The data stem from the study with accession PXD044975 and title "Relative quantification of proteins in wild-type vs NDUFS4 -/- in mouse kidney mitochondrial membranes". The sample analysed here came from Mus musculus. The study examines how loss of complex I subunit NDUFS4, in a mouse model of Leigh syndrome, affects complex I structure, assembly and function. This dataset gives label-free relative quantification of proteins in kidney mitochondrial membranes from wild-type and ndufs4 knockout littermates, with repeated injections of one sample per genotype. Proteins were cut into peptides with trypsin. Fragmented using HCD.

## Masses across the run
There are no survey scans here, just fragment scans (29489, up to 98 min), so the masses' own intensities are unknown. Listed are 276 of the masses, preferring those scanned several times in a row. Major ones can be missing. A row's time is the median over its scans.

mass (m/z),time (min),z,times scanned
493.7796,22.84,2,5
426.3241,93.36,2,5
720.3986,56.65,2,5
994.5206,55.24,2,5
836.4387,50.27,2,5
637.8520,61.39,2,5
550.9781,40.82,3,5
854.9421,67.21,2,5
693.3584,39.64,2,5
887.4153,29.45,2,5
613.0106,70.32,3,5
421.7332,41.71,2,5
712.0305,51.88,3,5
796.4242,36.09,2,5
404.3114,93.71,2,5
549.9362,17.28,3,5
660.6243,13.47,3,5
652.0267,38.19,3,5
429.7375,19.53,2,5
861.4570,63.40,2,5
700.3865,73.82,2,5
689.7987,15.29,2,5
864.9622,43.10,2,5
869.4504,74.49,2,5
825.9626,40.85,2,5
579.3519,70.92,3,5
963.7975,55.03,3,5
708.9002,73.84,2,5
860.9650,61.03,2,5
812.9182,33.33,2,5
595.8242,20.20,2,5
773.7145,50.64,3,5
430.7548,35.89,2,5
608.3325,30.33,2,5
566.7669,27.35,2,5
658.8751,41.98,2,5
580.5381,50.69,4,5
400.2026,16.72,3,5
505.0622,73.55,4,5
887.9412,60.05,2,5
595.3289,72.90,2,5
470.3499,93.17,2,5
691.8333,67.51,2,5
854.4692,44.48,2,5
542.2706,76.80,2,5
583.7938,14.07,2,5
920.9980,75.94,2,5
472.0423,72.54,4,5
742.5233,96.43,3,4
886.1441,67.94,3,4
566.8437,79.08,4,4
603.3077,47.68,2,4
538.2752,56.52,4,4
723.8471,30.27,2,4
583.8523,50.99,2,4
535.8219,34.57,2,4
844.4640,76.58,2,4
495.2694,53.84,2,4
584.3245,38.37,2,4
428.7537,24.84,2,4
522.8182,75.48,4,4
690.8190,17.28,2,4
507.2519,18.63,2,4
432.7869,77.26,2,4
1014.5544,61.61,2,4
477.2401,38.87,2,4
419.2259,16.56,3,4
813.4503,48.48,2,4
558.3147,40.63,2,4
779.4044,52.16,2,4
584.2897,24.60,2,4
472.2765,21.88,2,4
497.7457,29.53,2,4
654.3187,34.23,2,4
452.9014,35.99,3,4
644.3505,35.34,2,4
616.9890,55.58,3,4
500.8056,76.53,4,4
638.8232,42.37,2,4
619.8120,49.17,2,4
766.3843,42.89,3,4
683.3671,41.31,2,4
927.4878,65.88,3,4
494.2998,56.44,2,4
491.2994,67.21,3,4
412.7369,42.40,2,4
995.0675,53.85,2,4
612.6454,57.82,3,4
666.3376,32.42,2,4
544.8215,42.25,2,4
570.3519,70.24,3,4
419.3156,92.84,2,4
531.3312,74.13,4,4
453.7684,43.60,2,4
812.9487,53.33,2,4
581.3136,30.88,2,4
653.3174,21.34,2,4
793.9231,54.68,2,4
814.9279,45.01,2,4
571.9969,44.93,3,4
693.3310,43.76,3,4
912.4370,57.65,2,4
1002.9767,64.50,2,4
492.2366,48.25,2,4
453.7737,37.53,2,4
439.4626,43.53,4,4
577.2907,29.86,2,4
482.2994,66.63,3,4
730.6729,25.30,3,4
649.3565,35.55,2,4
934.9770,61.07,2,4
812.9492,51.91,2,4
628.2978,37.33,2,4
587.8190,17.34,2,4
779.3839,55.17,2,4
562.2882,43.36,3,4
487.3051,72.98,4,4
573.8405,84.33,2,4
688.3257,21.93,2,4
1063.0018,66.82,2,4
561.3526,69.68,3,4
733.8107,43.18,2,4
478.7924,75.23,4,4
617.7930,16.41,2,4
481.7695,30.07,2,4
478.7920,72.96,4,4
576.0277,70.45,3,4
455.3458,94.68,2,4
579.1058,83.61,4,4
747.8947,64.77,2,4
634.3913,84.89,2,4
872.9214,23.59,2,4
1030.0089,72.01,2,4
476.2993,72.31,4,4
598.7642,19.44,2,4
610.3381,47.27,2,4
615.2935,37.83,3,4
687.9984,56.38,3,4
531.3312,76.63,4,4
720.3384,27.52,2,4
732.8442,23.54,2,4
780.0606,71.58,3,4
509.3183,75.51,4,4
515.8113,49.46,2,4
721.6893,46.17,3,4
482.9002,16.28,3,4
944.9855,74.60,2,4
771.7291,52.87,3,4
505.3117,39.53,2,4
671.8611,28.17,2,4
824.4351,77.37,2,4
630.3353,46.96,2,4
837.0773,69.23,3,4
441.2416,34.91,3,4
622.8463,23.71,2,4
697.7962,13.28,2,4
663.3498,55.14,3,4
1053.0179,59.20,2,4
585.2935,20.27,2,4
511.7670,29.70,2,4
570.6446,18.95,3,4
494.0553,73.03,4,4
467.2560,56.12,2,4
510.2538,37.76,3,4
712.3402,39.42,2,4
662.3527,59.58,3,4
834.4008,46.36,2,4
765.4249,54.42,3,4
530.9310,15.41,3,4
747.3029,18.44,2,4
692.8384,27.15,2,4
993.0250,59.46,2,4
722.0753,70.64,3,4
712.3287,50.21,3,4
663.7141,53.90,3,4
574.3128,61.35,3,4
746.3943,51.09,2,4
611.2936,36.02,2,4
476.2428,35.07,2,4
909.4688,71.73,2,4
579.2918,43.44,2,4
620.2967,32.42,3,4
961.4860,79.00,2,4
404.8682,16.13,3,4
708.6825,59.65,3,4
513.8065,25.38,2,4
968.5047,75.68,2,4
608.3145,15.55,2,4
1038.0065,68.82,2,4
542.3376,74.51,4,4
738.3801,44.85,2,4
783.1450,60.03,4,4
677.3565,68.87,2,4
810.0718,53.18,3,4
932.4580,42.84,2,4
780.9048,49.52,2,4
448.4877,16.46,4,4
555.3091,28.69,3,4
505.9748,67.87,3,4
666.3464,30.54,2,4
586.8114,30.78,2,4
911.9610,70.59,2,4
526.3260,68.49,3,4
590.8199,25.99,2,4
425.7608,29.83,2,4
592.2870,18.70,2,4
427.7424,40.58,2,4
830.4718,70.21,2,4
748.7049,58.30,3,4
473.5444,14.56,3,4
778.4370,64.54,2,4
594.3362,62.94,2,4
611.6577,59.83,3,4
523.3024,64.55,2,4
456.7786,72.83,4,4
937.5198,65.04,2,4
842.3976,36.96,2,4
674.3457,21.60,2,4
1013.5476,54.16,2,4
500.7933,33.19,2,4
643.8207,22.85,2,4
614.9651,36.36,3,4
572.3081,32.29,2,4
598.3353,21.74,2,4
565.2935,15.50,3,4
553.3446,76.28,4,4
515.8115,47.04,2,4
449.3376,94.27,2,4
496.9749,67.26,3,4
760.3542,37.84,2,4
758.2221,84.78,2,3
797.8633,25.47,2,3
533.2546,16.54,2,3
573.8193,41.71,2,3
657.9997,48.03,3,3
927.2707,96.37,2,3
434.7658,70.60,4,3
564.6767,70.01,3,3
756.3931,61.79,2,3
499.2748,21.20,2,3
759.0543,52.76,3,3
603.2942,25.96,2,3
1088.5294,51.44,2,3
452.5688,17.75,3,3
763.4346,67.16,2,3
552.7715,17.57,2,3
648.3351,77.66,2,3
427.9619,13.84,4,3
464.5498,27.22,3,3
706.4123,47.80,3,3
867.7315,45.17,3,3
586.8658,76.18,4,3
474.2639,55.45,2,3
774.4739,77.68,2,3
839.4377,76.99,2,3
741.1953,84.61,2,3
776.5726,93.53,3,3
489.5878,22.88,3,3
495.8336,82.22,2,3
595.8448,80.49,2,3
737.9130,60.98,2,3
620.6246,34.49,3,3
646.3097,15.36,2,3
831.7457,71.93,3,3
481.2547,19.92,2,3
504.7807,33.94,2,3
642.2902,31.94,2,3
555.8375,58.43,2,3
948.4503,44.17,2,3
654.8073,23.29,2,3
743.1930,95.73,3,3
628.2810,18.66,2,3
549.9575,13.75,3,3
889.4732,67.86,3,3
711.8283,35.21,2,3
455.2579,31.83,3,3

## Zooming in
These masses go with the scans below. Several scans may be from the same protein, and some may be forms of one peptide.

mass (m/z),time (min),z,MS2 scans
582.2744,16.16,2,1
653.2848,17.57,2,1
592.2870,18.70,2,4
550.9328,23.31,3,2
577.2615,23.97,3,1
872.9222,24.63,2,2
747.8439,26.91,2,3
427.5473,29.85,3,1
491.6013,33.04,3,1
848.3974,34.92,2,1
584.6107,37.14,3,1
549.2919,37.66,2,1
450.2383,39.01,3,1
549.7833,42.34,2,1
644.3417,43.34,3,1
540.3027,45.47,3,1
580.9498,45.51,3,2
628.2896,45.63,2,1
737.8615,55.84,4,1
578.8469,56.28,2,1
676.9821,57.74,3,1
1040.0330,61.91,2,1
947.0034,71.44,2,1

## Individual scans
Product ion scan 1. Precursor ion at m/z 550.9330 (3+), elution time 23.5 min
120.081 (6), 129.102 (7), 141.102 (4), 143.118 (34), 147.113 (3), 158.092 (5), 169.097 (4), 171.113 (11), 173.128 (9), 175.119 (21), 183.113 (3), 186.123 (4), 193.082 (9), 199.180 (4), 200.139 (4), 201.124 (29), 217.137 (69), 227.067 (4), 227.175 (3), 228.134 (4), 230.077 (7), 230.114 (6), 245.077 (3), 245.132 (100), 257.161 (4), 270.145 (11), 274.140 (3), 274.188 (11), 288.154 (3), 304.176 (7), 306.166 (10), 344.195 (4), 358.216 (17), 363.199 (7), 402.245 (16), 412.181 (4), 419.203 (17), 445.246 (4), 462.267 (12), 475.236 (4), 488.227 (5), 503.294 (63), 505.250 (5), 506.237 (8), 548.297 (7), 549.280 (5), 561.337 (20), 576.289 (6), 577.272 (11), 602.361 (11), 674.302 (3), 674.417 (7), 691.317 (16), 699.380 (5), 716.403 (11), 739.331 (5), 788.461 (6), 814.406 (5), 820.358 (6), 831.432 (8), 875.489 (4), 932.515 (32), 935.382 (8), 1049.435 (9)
Labelled peaks: 175.119 is y1, 274.188 is y2, 402.245 is y3, 503.294 is y4, 602.361 is y5, 716.403 is y6, 831.432 is y7, 304.176 is b2, 419.203 is b3, 506.237 is b4, 577.272 is b5, 691.317 is b6, 820.358 is b7, 935.382 is b8, 1049.435 is b9, 158.092 is y1-NH3, 257.161 is y2-NH3, 699.380 is y6-NH3, 814.406 is y7-NH3, 739.331 is y13-NH3^2+, 488.227 is b4-H2O, 549.280 is a5, 120.081 is imm F
First choice: RFN(deam)SANEDNVTQVR
Match confidence: 95%

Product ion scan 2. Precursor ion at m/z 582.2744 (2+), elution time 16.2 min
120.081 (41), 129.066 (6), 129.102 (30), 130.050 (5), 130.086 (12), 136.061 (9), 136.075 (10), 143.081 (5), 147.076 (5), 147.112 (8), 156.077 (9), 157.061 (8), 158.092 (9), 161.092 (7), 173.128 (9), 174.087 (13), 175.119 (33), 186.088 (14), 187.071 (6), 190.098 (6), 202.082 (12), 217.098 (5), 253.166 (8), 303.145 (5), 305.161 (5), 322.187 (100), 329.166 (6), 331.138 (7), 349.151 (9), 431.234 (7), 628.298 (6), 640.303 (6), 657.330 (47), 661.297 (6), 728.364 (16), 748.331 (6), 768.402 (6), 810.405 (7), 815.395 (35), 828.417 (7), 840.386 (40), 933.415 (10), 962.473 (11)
Labelled peaks: 175.119 is y1, 431.234 is y3, 657.330 is y5, 329.166 is y5^2+, 728.364 is y6, 815.395 is y7, 962.473 is y8, 202.082 is b2, 349.151 is b3, 158.092 is y1-NH3, 640.303 is y5-NH3, 331.138 is b3-H2O, 174.087 is a2, 120.081 is imm F
First choice: NSFSAPEQQR
Match confidence: 99%

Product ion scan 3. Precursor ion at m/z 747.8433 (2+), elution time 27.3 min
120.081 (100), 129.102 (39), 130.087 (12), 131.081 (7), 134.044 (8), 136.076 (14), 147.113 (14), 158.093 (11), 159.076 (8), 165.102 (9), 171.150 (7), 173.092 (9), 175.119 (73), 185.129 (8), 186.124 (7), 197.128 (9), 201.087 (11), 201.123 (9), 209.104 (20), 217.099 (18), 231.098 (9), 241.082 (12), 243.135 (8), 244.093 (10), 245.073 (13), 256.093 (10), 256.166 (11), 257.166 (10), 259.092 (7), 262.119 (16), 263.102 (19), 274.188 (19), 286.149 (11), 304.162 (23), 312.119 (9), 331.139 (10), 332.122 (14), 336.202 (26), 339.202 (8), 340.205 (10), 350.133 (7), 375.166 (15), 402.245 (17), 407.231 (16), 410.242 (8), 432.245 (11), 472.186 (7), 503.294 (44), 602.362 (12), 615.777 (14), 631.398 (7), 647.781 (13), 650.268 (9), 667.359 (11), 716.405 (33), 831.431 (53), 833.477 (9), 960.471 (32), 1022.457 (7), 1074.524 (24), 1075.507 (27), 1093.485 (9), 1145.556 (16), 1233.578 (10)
Compared with scan 1, the neutral mass is about 156.11 Da lighter. Recurring here: scan 1's y1, y2, y3, y4, y5, y6 and y7. Moved by the same mass: scan 1's b3 to 263.102 (b2 here), b4 to 350.133 (b3 here).
Labelled peaks: 175.119 is y1, 274.188 is y2, 402.245 is y3, 503.294 is y4, 602.362 is y5, 716.405 is y6, 831.431 is y7, 960.471 is y8, 1074.524 is y9, 1145.556 is y10, 263.102 is b2, 350.133 is b3, 158.093 is y1-NH3, 332.122 is b3-H2O, 131.081 is SA-CO internal, 159.076 is SA internal, 201.123 is VT internal, 244.093 is NE internal, 120.081 is imm F
First choice: FN(deam)SANEDNVTQVR
Match confidence: 90%

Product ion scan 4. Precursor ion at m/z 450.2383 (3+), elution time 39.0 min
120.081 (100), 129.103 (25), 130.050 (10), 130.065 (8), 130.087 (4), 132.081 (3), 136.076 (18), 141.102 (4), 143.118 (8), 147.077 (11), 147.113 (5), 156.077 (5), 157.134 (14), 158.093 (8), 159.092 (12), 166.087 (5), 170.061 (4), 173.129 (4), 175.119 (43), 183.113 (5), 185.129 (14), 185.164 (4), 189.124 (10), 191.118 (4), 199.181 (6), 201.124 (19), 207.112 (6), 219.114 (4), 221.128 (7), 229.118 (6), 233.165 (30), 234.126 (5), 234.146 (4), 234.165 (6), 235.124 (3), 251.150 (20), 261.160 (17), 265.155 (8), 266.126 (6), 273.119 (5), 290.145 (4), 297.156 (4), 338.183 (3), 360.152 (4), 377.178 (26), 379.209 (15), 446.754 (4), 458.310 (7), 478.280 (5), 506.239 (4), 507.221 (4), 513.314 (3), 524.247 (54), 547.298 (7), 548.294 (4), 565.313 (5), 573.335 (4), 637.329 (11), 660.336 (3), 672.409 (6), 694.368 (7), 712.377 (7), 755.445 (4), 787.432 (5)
Labelled peaks: 175.119 is y1, 290.145 is y2, 377.178 is y3, 524.247 is y4, 637.329 is y5, 251.150 is b2, 379.209 is b3, 478.280 is b4, 565.313 is b5, 712.377 is b6, 158.093 is y1-NH3, 273.119 is y2-NH3, 360.152 is y3-NH3, 506.239 is y4-H2O, 507.221 is y4-NH3, 547.298 is b5-H2O, 694.368 is b6-H2O, 233.165 is FL-CO internal, 261.160 is FL internal, 266.126 is HQ internal, 120.081 is imm F, 234.165 is FL-CO internal iso1
First choice: LHQVSFLFSDR
Match confidence: 99%

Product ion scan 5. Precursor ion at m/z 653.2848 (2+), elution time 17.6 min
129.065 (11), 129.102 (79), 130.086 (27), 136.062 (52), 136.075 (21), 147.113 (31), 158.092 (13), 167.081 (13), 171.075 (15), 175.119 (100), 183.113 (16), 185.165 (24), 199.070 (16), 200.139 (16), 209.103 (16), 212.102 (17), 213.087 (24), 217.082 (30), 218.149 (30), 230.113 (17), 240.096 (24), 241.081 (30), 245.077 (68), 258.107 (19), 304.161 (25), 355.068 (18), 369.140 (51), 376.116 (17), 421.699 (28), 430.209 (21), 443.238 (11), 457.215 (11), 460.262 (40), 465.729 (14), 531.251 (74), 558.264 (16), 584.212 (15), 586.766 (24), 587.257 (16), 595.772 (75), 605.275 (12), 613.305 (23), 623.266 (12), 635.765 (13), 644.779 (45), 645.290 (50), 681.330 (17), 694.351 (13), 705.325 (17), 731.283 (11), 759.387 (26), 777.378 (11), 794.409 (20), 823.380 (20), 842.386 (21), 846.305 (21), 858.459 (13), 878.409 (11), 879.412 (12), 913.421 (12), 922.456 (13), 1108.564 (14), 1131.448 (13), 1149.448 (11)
Labelled peaks: 175.119 is y1, 304.161 is y2, 460.262 is y3, 430.209 is y6^2+, 465.729 is y7^2+, 531.251 is y8^2+, 595.772 is y9^2+, 245.077 is b2, 376.116 is b3, 584.212 is b5, 731.283 is b6, 846.305 is b7, 1131.448 is b9, 158.092 is y1-NH3, 443.238 is y3-NH3, 558.264 is y4-NH3, 705.325 is y5-NH3, 842.386 is y6-NH3, 421.699 is y6-NH3^2+, 913.421 is y7-NH3, 457.215 is y7-NH3^2+, 586.766 is y9-H2O^2+, 587.257 is y9-NH3^2+, 217.082 is a2, 644.779 is prec-NH3^2+, 209.103 is AH internal
First choice: DEMAHFDRER
Match confidence: 99%

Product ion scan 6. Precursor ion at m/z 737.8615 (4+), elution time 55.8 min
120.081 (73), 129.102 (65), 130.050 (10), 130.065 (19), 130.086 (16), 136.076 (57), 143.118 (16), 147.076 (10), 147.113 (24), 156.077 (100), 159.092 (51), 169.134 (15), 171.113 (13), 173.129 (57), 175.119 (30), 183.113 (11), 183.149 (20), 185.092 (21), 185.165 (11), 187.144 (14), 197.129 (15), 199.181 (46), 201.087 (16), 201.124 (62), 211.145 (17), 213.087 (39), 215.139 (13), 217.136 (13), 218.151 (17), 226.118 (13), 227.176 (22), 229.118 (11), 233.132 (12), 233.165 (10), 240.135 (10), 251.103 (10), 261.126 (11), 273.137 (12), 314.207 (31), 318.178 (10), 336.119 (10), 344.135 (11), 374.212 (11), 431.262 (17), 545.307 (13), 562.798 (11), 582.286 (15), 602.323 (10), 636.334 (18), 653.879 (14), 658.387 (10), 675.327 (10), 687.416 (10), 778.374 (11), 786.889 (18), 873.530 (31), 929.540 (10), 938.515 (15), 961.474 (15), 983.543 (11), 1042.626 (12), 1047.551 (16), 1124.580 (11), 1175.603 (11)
Labelled peaks: 156.077 is y1, 582.286 is y5, 938.515 is y8, 1124.580 is y9, 562.798 is y9^2+, 636.334 is y10^2+, 786.889 is y12^2+, 778.374 is y12-NH3^2+, 120.081 is imm F, 159.092 is imm W
First choice: NPQTHLKDPDMVWDFWSLRPESLH
Match confidence: 90%

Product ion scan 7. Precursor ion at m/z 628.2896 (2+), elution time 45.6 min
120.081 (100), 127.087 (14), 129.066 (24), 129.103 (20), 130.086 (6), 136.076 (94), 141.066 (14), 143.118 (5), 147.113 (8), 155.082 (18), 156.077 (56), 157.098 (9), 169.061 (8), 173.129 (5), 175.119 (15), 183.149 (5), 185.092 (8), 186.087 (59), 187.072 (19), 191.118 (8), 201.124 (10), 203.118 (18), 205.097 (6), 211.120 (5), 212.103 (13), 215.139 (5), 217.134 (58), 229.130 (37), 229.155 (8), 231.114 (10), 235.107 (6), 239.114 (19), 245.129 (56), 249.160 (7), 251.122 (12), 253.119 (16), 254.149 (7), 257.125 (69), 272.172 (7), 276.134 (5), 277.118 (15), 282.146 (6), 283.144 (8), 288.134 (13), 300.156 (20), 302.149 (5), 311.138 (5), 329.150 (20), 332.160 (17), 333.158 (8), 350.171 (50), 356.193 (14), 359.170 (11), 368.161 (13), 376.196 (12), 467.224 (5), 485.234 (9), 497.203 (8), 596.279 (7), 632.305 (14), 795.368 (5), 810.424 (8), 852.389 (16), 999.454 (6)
Labelled peaks: 156.077 is y1, 356.193 is y3, 485.234 is y4, 632.305 is y5, 795.368 is y6, 852.389 is y7, 129.066 is b2, 186.087 is b3, 257.125 is b4, 999.454 is b10, 467.224 is y4-H2O, 239.114 is b4-H2O, 229.130 is a4, 173.129 is VT-CO internal, 201.124 is VT internal, 205.097 is FG internal, 276.134 is GAF internal, 277.118 is FE internal, 283.144 is YF-CO internal, 311.138 is YF internal, 333.158 is GAFG internal, 368.161 is FGY internal, 497.203 is GYFE internal, 120.081 is imm F, 136.076 is imm Y
First choice: GAGAFGYFEVTH
Match confidence: 99%

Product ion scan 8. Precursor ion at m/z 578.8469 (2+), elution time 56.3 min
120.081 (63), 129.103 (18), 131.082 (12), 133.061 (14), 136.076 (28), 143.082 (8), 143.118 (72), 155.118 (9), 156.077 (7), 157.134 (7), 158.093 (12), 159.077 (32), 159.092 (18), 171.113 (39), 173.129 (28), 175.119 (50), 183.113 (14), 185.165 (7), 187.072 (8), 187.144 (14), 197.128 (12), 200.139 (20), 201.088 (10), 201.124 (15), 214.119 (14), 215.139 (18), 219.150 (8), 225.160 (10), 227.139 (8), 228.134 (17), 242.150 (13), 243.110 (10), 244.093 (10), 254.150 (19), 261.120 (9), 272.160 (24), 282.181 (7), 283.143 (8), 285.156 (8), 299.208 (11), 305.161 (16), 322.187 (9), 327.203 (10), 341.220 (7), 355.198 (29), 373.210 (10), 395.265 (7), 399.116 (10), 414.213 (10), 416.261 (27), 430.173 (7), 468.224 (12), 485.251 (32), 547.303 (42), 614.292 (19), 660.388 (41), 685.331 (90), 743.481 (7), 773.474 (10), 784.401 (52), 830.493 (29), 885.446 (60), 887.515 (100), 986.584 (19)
Labelled peaks: 175.119 is y1, 416.261 is y4, 547.303 is y5, 660.388 is y6, 773.474 is y7, 830.493 is y8, 887.515 is y9, 986.584 is y10, 171.113 is b2, 327.203 is b4, 158.093 is y1-NH3, 322.187 is y6-NH3^2+, 143.118 is a2, 299.208 is a4, 214.119 is VGG internal, 228.134 is GGL internal, 242.150 is GLA internal, 341.220 is GGLL internal
First choice: GLVGGLLMGLAR
Match confidence: 99%

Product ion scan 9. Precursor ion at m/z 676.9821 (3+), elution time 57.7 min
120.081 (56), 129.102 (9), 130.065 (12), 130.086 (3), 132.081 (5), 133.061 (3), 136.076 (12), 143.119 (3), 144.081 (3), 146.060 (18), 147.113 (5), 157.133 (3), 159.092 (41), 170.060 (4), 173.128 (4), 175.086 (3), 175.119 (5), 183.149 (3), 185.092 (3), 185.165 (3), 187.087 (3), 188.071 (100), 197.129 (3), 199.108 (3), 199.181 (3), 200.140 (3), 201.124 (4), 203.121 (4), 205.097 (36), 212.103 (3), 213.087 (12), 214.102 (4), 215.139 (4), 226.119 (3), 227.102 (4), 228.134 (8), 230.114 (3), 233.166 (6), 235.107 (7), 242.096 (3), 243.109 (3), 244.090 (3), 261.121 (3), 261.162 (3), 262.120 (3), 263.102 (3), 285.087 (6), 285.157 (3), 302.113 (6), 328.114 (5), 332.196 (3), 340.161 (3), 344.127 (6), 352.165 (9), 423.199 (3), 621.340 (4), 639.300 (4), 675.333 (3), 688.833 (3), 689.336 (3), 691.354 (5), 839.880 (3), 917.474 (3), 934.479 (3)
Labelled peaks: 205.097 is y1, 352.165 is y2, 212.103 is b2, 340.161 is b3, 691.354 is b6, 934.479 is b8, 639.300 is b11^2+, 688.833 is b12^2+, 187.087 is y1-H2O, 423.199 is b4-H2O, 328.114 is DPD internal, 344.127 is PDM internal, 120.081 is imm F, 159.092 is imm W, 689.336 is b12^2+ iso1
First choice: NPQTHLKDPDMVWDFW
Match confidence: 99%

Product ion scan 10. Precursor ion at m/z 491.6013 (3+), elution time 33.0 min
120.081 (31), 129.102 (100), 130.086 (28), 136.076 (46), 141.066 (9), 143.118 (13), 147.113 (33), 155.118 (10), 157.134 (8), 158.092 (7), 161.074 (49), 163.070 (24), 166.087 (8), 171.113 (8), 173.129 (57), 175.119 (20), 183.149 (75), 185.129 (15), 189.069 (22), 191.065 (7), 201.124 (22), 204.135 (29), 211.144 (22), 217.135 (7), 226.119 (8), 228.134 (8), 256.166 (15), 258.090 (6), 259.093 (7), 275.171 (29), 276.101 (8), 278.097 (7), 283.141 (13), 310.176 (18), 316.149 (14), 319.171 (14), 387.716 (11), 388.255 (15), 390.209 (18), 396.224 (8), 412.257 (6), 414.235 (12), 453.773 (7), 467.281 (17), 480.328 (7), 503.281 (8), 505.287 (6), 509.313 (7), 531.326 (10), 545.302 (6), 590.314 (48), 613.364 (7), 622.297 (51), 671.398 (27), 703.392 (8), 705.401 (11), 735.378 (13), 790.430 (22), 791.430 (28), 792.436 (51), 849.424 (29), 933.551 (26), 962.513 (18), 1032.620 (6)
Labelled peaks: 175.119 is y1, 319.171 is y3, 390.209 is y4, 622.297 is y6, 735.378 is y7, 849.424 is y8, 962.513 is y9, 211.144 is b2, 158.092 is y1-NH3, 183.149 is a2, 414.235 is IGDK internal
First choice: PIGDKLNIMTAGSR
Match confidence: 99%

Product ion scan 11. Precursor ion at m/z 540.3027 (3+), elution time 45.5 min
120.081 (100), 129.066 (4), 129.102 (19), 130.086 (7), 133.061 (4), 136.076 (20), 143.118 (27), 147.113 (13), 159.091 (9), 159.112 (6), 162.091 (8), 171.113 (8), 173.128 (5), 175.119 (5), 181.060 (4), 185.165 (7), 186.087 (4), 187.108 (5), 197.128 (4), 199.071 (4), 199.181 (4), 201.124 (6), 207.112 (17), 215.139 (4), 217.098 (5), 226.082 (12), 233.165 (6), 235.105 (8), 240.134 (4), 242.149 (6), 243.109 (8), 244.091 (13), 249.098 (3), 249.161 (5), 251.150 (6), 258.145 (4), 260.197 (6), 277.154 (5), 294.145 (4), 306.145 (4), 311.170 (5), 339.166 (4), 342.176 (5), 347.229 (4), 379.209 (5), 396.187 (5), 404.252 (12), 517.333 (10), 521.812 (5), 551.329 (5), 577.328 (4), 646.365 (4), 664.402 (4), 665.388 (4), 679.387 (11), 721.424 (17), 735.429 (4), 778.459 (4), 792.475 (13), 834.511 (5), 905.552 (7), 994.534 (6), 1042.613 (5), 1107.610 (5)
Labelled peaks: 147.113 is y1, 778.459 is y6, 994.534 is y8, 1107.610 is y9, 171.113 is b2, 129.102 is y1-H2O, 130.086 is y1-NH3, 396.187 is b5-NH3, 143.118 is a2, 243.109 is GGQ internal, 342.176 is VGGQ internal, 120.081 is imm F
First choice: AVGGQVLSELFTNRK
Match confidence: 70%

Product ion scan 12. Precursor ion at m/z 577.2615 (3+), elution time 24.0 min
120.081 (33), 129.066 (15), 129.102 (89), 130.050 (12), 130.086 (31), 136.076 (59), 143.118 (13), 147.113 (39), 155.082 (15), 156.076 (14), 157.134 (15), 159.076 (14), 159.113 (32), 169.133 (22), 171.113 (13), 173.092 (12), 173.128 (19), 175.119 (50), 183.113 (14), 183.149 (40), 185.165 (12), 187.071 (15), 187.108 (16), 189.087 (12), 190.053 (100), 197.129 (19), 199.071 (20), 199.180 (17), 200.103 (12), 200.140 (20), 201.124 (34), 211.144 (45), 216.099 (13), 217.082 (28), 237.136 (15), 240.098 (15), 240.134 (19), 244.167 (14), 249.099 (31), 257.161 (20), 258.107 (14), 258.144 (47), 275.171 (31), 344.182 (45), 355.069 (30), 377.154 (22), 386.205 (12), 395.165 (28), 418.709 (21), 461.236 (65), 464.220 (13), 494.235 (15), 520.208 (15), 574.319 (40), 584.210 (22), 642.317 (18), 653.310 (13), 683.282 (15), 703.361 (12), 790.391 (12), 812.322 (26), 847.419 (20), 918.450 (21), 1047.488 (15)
Labelled peaks: 147.113 is y1, 275.171 is y2, 461.236 is y4, 574.319 is y5, 703.361 is y6, 790.391 is y7, 847.419 is y8, 918.450 is y9, 1047.488 is y10, 642.317 is y12^2+, 190.053 is b1, 584.210 is b4, 683.282 is b5, 812.322 is b6, 129.102 is y1-H2O, 130.086 is y1-NH3, 257.161 is y2-H2O, 258.144 is y2-NH3, 386.205 is y3-H2O, 216.099 is AGS internal, 240.098 is EAG-H2O internal, 258.107 is EAG internal, 377.154 is EQH-H2O internal, 395.165 is EQH internal, 494.235 is EQHV internal
First choice: (ac)-M(ox)EQHVEAGSELGEQK
Match confidence: 99%

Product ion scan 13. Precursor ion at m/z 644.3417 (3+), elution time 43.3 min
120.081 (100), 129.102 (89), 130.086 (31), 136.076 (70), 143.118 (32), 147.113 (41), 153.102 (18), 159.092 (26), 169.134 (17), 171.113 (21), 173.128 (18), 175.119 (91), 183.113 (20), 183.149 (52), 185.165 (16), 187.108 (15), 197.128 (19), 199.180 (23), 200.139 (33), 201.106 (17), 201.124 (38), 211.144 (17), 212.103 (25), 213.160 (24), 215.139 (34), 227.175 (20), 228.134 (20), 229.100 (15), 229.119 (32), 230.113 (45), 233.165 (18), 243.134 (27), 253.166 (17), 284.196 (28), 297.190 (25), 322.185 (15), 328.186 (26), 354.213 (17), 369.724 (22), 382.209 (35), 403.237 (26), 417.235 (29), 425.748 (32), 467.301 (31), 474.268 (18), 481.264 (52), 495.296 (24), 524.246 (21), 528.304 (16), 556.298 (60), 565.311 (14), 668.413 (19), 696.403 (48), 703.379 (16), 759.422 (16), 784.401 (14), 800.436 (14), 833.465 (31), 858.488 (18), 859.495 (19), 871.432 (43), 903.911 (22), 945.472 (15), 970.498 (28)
Compared with scan 4, the neutral mass is about 582.31 Da heavier. Shared peaks include that scan's y1 and y4. Shifted by that mass: that scan's b2 to 833.465 (b7 here).
Labelled peaks: 175.119 is y1, 524.246 is y4, 784.401 is y6, 871.432 is y7, 970.498 is y8, 696.403 is b6, 833.465 is b7, 417.235 is b7^2+, 481.264 is b8^2+, 253.166 is b2-NH3, 565.311 is b5-H2O, 668.413 is a6, 120.081 is imm F
First choice: LRPESLHQVSFLFSDR
Match confidence: 90%

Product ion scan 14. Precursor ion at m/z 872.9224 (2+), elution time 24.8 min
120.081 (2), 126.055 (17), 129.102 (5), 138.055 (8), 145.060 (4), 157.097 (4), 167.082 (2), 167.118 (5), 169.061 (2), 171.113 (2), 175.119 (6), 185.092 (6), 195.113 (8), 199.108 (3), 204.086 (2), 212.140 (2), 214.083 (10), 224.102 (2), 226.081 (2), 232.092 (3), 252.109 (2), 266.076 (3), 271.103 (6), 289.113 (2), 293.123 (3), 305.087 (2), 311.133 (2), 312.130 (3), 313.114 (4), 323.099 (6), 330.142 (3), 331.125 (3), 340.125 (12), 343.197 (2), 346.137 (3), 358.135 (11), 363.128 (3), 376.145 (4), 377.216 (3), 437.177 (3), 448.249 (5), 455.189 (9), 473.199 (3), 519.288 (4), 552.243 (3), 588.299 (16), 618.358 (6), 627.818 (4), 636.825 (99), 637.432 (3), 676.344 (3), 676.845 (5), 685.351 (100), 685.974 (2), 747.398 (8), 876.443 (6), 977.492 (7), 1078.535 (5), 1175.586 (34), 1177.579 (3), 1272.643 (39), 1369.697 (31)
Labelled peaks: 175.119 is y1, 377.216 is y3, 448.249 is y4, 519.288 is y5, 618.358 is y6, 747.398 is y7, 876.443 is y8, 977.492 is y9, 1078.535 is y10, 1175.586 is y11, 588.299 is y11^2+, 1272.643 is y12, 636.825 is y12^2+, 1369.697 is y13, 685.351 is y13^2+, 145.060 is b2, 232.092 is b3, 289.113 is b4, 376.145 is b5, 473.199 is b6, 627.818 is y12-H2O^2+, 676.344 is y13-H2O^2+, 676.845 is y13-NH3^2+, 214.083 is b3-H2O, 271.103 is b4-H2O, 358.135 is b5-H2O, 455.189 is b6-H2O, 552.243 is b7-H2O, 157.097 is SP-CO internal, 167.082 is SP-H2O internal, 167.118 is PP-CO internal, 171.113 is VA internal, 185.092 is SP internal, 195.113 is PP internal, 199.108 is PT internal, 343.197 is VAAT internal
First choice: SGSGSPPPTTEEVAATTR
Match confidence: 99%

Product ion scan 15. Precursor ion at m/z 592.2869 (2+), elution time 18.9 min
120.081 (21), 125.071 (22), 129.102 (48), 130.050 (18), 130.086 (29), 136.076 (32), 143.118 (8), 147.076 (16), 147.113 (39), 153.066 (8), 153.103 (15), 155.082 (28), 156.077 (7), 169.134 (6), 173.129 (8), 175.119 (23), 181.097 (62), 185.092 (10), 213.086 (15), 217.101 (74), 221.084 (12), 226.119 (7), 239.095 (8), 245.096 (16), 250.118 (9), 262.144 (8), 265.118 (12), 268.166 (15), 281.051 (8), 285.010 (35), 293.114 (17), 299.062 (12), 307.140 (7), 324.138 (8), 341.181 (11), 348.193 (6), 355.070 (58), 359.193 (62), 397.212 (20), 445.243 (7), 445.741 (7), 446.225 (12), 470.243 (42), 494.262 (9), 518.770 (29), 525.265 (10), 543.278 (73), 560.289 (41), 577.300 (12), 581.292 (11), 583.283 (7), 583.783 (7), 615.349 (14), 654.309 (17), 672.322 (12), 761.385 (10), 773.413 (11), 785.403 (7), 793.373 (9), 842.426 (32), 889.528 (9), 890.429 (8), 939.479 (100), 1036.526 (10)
Labelled peaks: 147.113 is y1, 262.144 is y2, 359.193 is y3, 446.225 is y4, 543.278 is y5, 672.322 is y6, 785.403 is y7, 842.426 is y8, 939.479 is y9, 470.243 is y9^2+, 1036.526 is y10, 518.770 is y10^2+, 245.096 is b2, 129.102 is y1-H2O, 130.086 is y1-NH3, 341.181 is y3-H2O, 525.265 is y5-H2O, 654.309 is y6-H2O, 181.097 is b2-CH4SO, 324.138 is b3-H2O, 577.300 is b6-CH4SO, 761.385 is b8-CH4SO, 217.101 is a2, 560.289 is prec-CH4SO^2+, 583.283 is prec-H2O^2+, 155.082 is PG internal, 185.092 is PS internal, 213.086 is PD internal, 268.166 is PGI internal, 494.262 is PPGIE internal, 581.292 is PGIEPS internal, 583.783 is prec-H2O^2+ iso1
First choice: M(ox)PPGIEPSPDK
Match confidence: 99%

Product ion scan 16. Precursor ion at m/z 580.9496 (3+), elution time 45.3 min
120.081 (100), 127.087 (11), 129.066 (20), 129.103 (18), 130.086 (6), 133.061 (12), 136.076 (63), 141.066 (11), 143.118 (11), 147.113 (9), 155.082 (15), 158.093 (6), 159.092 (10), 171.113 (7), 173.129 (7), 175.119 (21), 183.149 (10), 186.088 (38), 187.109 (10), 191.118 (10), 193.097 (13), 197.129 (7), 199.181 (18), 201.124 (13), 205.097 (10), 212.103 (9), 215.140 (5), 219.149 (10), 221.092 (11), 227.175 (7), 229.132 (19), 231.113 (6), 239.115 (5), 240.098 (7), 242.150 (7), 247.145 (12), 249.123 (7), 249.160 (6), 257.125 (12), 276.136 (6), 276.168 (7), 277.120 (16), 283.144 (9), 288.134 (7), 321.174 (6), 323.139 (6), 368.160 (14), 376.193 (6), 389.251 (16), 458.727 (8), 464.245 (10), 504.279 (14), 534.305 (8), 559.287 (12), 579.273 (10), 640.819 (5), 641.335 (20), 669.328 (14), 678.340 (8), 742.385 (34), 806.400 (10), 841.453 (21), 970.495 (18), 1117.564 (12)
Relative to scan 7, the neutral mass is about 485.26 Da heavier. Shared peaks include scan 7's b2, b3 and b4. Moved by the same mass: scan 7's y1 to 641.335 (y5 here), y3 to 841.453 (y7 here), y4 to 970.495 (y8 here), y5 to 1117.564 (y9 here).
Labelled peaks: 175.119 is y1, 276.168 is y2, 389.251 is y3, 504.279 is y4, 641.335 is y5, 321.174 is y5^2+, 742.385 is y6, 841.453 is y7, 970.495 is y8, 1117.564 is y9, 559.287 is y9^2+, 640.819 is y10^2+, 669.328 is y11^2+, 129.066 is b2, 186.088 is b3, 257.125 is b4, 239.115 is b4-H2O, 158.093 is a3, 229.132 is a4, 173.129 is VT-CO internal, 193.097 is GY-CO internal, 197.129 is IT-H2O internal, 201.124 is VT internal, 205.097 is FG internal, 215.140 is IT internal, 221.092 is GY internal, 249.123 is FE-CO internal, 276.136 is GAF internal, 277.120 is FE internal, 368.160 is FGY internal, 120.081 is imm F, 136.076 is imm Y
First choice: GAGAFGYFEVTHDITR
Match confidence: 99%

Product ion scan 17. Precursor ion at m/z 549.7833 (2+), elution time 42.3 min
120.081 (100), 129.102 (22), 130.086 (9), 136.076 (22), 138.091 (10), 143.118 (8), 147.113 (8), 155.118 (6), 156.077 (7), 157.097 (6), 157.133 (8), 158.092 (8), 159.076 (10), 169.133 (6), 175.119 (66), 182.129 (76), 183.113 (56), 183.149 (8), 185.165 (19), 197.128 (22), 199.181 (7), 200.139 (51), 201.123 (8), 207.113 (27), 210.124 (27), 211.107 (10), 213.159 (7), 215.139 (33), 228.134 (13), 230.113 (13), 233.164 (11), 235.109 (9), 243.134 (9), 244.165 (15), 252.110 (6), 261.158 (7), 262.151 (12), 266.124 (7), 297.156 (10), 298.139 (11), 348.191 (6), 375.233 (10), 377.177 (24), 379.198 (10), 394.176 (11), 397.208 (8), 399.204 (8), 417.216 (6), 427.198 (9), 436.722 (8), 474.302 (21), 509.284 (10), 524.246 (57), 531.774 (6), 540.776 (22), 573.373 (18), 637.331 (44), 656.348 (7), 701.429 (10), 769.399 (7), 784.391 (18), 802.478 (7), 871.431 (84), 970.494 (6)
Relative to scan 4, the neutral mass is about 250.14 Da lighter. The peaks in common include scan 4's y1, y3, y4 and y5. Moved by the same mass: that scan's b4 to 228.134 (b2 here).
Labelled peaks: 175.119 is y1, 377.177 is y3, 524.246 is y4, 637.331 is y5, 784.391 is y6, 871.431 is y7, 970.494 is y8, 228.134 is b2, 158.092 is y1-NH3, 210.124 is b2-H2O, 211.107 is b2-NH3, 297.156 is b3-H2O, 298.139 is b3-NH3, 200.139 is a2, 540.776 is prec-H2O^2+, 207.113 is SF-CO internal, 233.164 is FL-CO internal, 235.109 is SF internal, 261.158 is FL internal, 348.191 is SFL internal, 120.081 is imm F
First choice: QVSFLFSDR
Match confidence: 99%

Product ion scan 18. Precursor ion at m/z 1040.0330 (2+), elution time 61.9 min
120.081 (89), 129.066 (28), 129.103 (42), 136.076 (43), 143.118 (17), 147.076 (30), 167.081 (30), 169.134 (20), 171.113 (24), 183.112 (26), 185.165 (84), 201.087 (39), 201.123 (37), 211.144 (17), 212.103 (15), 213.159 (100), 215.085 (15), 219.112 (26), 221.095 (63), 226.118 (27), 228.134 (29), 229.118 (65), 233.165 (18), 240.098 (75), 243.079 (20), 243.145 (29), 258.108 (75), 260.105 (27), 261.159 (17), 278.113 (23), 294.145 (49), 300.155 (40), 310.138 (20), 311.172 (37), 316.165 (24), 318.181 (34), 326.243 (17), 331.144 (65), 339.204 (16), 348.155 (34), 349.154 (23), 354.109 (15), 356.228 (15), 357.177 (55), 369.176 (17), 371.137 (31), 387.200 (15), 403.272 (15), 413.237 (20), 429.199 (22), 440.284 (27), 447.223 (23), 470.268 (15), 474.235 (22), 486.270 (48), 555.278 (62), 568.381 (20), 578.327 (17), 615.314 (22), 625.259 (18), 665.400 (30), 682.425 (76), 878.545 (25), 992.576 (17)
Labelled peaks: 221.095 is y2, 349.154 is y3, 213.159 is b2, 326.243 is b3, 440.284 is b4, 568.381 is b5, 682.425 is b6, 878.545 is b8, 578.327 is b10^2+, 331.144 is y3-H2O, 665.400 is b6-NH3, 185.165 is a2, 300.155 is AEV internal, 311.172 is NPV internal, 348.155 is FAE internal, 356.228 is LNK internal, 357.177 is VEQ internal, 429.199 is AEVE internal, 447.223 is FAEV internal, 470.268 is LNKN internal, 474.235 is PVNY internal, 120.081 is imm F, 136.076 is imm Y
First choice: LVLNKNPVNYFAEVEQMA
Match confidence: 99%

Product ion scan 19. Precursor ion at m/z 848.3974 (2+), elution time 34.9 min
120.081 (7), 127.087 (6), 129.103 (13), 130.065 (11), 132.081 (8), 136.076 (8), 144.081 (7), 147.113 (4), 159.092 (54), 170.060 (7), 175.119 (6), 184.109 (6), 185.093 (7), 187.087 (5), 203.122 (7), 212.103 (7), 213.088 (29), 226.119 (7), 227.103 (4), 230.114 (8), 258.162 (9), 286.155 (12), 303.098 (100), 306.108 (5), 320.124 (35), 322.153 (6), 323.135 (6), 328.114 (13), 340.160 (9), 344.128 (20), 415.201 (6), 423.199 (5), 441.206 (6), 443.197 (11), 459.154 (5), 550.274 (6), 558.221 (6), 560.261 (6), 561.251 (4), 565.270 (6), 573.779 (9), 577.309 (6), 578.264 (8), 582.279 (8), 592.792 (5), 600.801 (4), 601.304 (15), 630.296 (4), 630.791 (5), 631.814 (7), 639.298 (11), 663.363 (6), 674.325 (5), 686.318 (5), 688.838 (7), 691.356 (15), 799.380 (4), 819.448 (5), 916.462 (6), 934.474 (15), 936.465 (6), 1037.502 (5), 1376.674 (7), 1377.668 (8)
Against scan 9, this peptide measures about 333.14 Da lighter. Recurring here: that scan's b2, b3, b6, b8, b11^2+ and b12^2+.
Labelled peaks: 320.124 is y2, 212.103 is b2, 340.160 is b3, 441.206 is b4, 578.264 is b5, 691.356 is b6, 819.448 is b7, 934.474 is b8, 573.779 is b10^2+, 639.298 is b11^2+, 1376.674 is b12, 688.838 is b12^2+, 322.153 is b3-H2O, 323.135 is b3-NH3, 423.199 is b4-H2O, 560.261 is b5-H2O, 561.251 is b5-NH3, 674.325 is b6-NH3, 916.462 is b8-H2O, 565.270 is b10-NH3^2+, 630.296 is b11-H2O^2+, 630.791 is b11-NH3^2+, 184.109 is a2, 550.274 is a5, 328.114 is DPD internal, 344.128 is PDM internal, 443.197 is PDMV internal, 459.154 is DPDM internal, 577.309 is PQTHL internal, 159.092 is imm W, 1377.668 is b12 iso1
First choice: NPQTHLKDPDMVWD
Match confidence: 99%

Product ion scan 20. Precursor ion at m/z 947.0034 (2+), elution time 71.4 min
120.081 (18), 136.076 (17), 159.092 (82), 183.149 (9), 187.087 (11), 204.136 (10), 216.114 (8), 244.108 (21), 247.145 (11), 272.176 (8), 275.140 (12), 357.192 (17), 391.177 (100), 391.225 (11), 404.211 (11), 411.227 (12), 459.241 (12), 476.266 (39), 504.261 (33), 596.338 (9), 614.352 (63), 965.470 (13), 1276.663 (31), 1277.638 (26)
Labelled peaks: 204.136 is y2, 404.211 is y4, 614.352 is y6, 965.470 is y9, 1276.663 is y12, 391.177 is b3, 504.261 is b4, 596.338 is y6-H2O, 187.087 is b2-H2O, 476.266 is a4, 216.114 is GW-CO internal, 244.108 is GW internal, 357.192 is GWI internal, 411.227 is PLAE internal, 120.081 is imm F, 136.076 is imm Y, 159.092 is imm W
First choice: FGWIIPTLMGYPLAEGK
Match confidence: 90%

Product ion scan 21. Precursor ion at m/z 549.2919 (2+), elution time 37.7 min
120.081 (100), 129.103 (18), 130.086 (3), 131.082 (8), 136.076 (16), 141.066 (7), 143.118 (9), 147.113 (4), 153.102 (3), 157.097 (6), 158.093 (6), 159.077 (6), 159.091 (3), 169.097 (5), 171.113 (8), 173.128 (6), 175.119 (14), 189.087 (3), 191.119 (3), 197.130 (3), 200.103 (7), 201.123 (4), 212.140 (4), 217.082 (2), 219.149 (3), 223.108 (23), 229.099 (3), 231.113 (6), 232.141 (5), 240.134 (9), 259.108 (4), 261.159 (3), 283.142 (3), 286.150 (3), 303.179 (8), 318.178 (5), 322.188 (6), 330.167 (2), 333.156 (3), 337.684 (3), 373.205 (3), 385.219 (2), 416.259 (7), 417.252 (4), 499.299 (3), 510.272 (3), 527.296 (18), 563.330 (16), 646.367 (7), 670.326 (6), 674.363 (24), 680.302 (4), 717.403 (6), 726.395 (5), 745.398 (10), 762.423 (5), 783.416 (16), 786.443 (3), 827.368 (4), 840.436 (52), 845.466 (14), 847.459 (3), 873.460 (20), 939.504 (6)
Labelled peaks: 175.119 is y1, 232.141 is y2, 303.179 is y3, 416.259 is y4, 563.330 is y5, 726.395 is y6, 783.416 is y7, 840.436 is y8, 939.504 is y9, 159.077 is b2, 158.093 is y1-NH3, 286.150 is y3-NH3, 141.066 is b2-H2O, 240.134 is b3-H2O, 131.082 is a2, 129.103 is VG-CO internal, 157.097 is VG internal, 173.128 is TV-CO internal, 201.123 is TV internal, 261.159 is FL internal, 120.081 is imm F, 136.076 is imm Y
First choice: GTVGGYFLAGR
Match confidence: 99%

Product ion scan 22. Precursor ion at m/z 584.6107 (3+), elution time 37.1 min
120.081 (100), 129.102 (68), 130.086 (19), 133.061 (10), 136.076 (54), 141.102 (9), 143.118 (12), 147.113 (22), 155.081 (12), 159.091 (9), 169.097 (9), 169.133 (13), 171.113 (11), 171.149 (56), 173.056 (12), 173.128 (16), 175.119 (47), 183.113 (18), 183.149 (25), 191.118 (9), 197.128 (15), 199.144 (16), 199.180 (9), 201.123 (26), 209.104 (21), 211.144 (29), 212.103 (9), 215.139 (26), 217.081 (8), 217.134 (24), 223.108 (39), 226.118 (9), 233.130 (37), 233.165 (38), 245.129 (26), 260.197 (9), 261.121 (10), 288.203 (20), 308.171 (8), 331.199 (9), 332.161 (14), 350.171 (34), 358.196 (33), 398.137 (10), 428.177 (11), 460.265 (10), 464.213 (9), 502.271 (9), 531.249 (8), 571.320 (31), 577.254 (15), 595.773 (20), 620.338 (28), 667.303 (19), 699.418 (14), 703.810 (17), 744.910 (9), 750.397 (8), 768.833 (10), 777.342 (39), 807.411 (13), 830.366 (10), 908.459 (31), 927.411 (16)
Compared with scan 5, the neutral mass is about 446.26 Da heavier. Recurring here: scan 5's y1, y3, y8^2+ and y9^2+.
Labelled peaks: 175.119 is y1, 460.265 is y3, 531.249 is y8^2+, 595.773 is y9^2+, 703.810 is y11^2+, 777.342 is y12^2+, 199.144 is b2, 768.833 is y12-NH3^2+, 171.149 is a2, 120.081 is imm F
First choice: VVFTDEMAHFDRER
Match confidence: 85%

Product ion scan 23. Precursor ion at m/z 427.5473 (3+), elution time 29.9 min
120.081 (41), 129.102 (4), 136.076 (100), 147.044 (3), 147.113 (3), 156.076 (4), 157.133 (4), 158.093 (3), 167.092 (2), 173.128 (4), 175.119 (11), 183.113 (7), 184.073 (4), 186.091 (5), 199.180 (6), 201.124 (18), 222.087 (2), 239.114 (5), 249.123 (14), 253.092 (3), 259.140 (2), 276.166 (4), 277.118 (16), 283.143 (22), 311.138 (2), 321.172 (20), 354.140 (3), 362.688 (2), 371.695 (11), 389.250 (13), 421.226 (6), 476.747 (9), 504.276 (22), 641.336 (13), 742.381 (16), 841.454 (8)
Relative to scan 16, this peptide measures about 460.21 Da lighter. Recurring here: that scan's y1, y2, y3, y4, y5, y5^2+, y6 and y7.
Labelled peaks: 175.119 is y1, 276.166 is y2, 389.250 is y3, 504.276 is y4, 641.336 is y5, 321.172 is y5^2+, 742.381 is y6, 371.695 is y6^2+, 841.454 is y7, 421.226 is y7^2+, 311.138 is b2, 158.093 is y1-NH3, 259.140 is y2-NH3, 362.688 is y6-H2O^2+, 476.747 is y8-H2O^2+, 283.143 is a2, 173.128 is VT-CO internal, 183.113 is VT-H2O internal, 201.124 is VT internal, 239.114 is TH internal, 249.123 is FE-CO internal, 253.092 is HD internal, 277.118 is FE internal, 354.140 is THD internal, 120.081 is imm F, 136.076 is imm Y
First choice: YFEVTHDITR
Match confidence: 99%

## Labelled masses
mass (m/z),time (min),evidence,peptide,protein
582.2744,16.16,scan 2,NSFSAPEQQR,Cat
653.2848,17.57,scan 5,DEMAHFDRER,Cat
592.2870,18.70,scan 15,M(ox)PPGIEPSPDK,Cat
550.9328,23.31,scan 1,RFN(deam)SANEDNVTQVR,Cat
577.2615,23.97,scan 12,(ac)-M(ox)EQHVEAGSELGEQK,Slc5a2
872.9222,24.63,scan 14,SGSGSPPPTTEEVAATTR,Slc5a2
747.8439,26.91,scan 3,FN(deam)SANEDNVTQVR,Cat
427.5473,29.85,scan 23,YFEVTHDITR,Cat
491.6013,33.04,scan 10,PIGDKLNIMTAGSR,Cat
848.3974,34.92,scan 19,NPQTHLKDPDMVWD,Cat
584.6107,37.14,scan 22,VVFTDEMAHFDRER,Cat
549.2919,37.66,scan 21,GTVGGYFLAGR,Slc5a2 (or a close relative)
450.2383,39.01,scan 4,LHQVSFLFSDR,Cat
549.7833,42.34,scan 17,QVSFLFSDR,Cat
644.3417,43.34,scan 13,LRPESLHQVSFLFSDR,Cat
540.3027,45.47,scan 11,AVGGQVLSELFTNRK (uncertain),"Ces1d, if the peptide is right"
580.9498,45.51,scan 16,GAGAFGYFEVTHDITR,Cat
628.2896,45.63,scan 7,GAGAFGYFEVTH,Cat
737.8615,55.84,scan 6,NPQTHLKDPDMVWDFWSLRPESLH,Cat
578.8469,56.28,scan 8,GLVGGLLMGLAR,Slc5a2
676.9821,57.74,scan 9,NPQTHLKDPDMVWDFW,Cat
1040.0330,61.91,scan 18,LVLNKNPVNYFAEVEQMA,Cat
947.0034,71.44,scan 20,FGWIIPTLMGYPLAEGK,Ces1d

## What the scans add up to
- Scans 1, 2, 3, 4, 5, 6, 7, 9, 10, 13, 15, 16, 17, 18, 19, 22 and 23: 17 peptides of Catalase (Cat, P24270). These scans cover residues 34-47, 55-68, 78-93, 171-203, 316-333, 339-349, 407-416 and 431-444 of its 527 residues.
- Scans 8, 12, 14 and 21: 4 peptides of Sodium/glucose cotransporter 2 (Slc5a2, Q923I7). These scans cover residues 1-15, 48-58, 486-497 and 619-636 of its 670 residues. 1 of the peptides could also come from a close relative.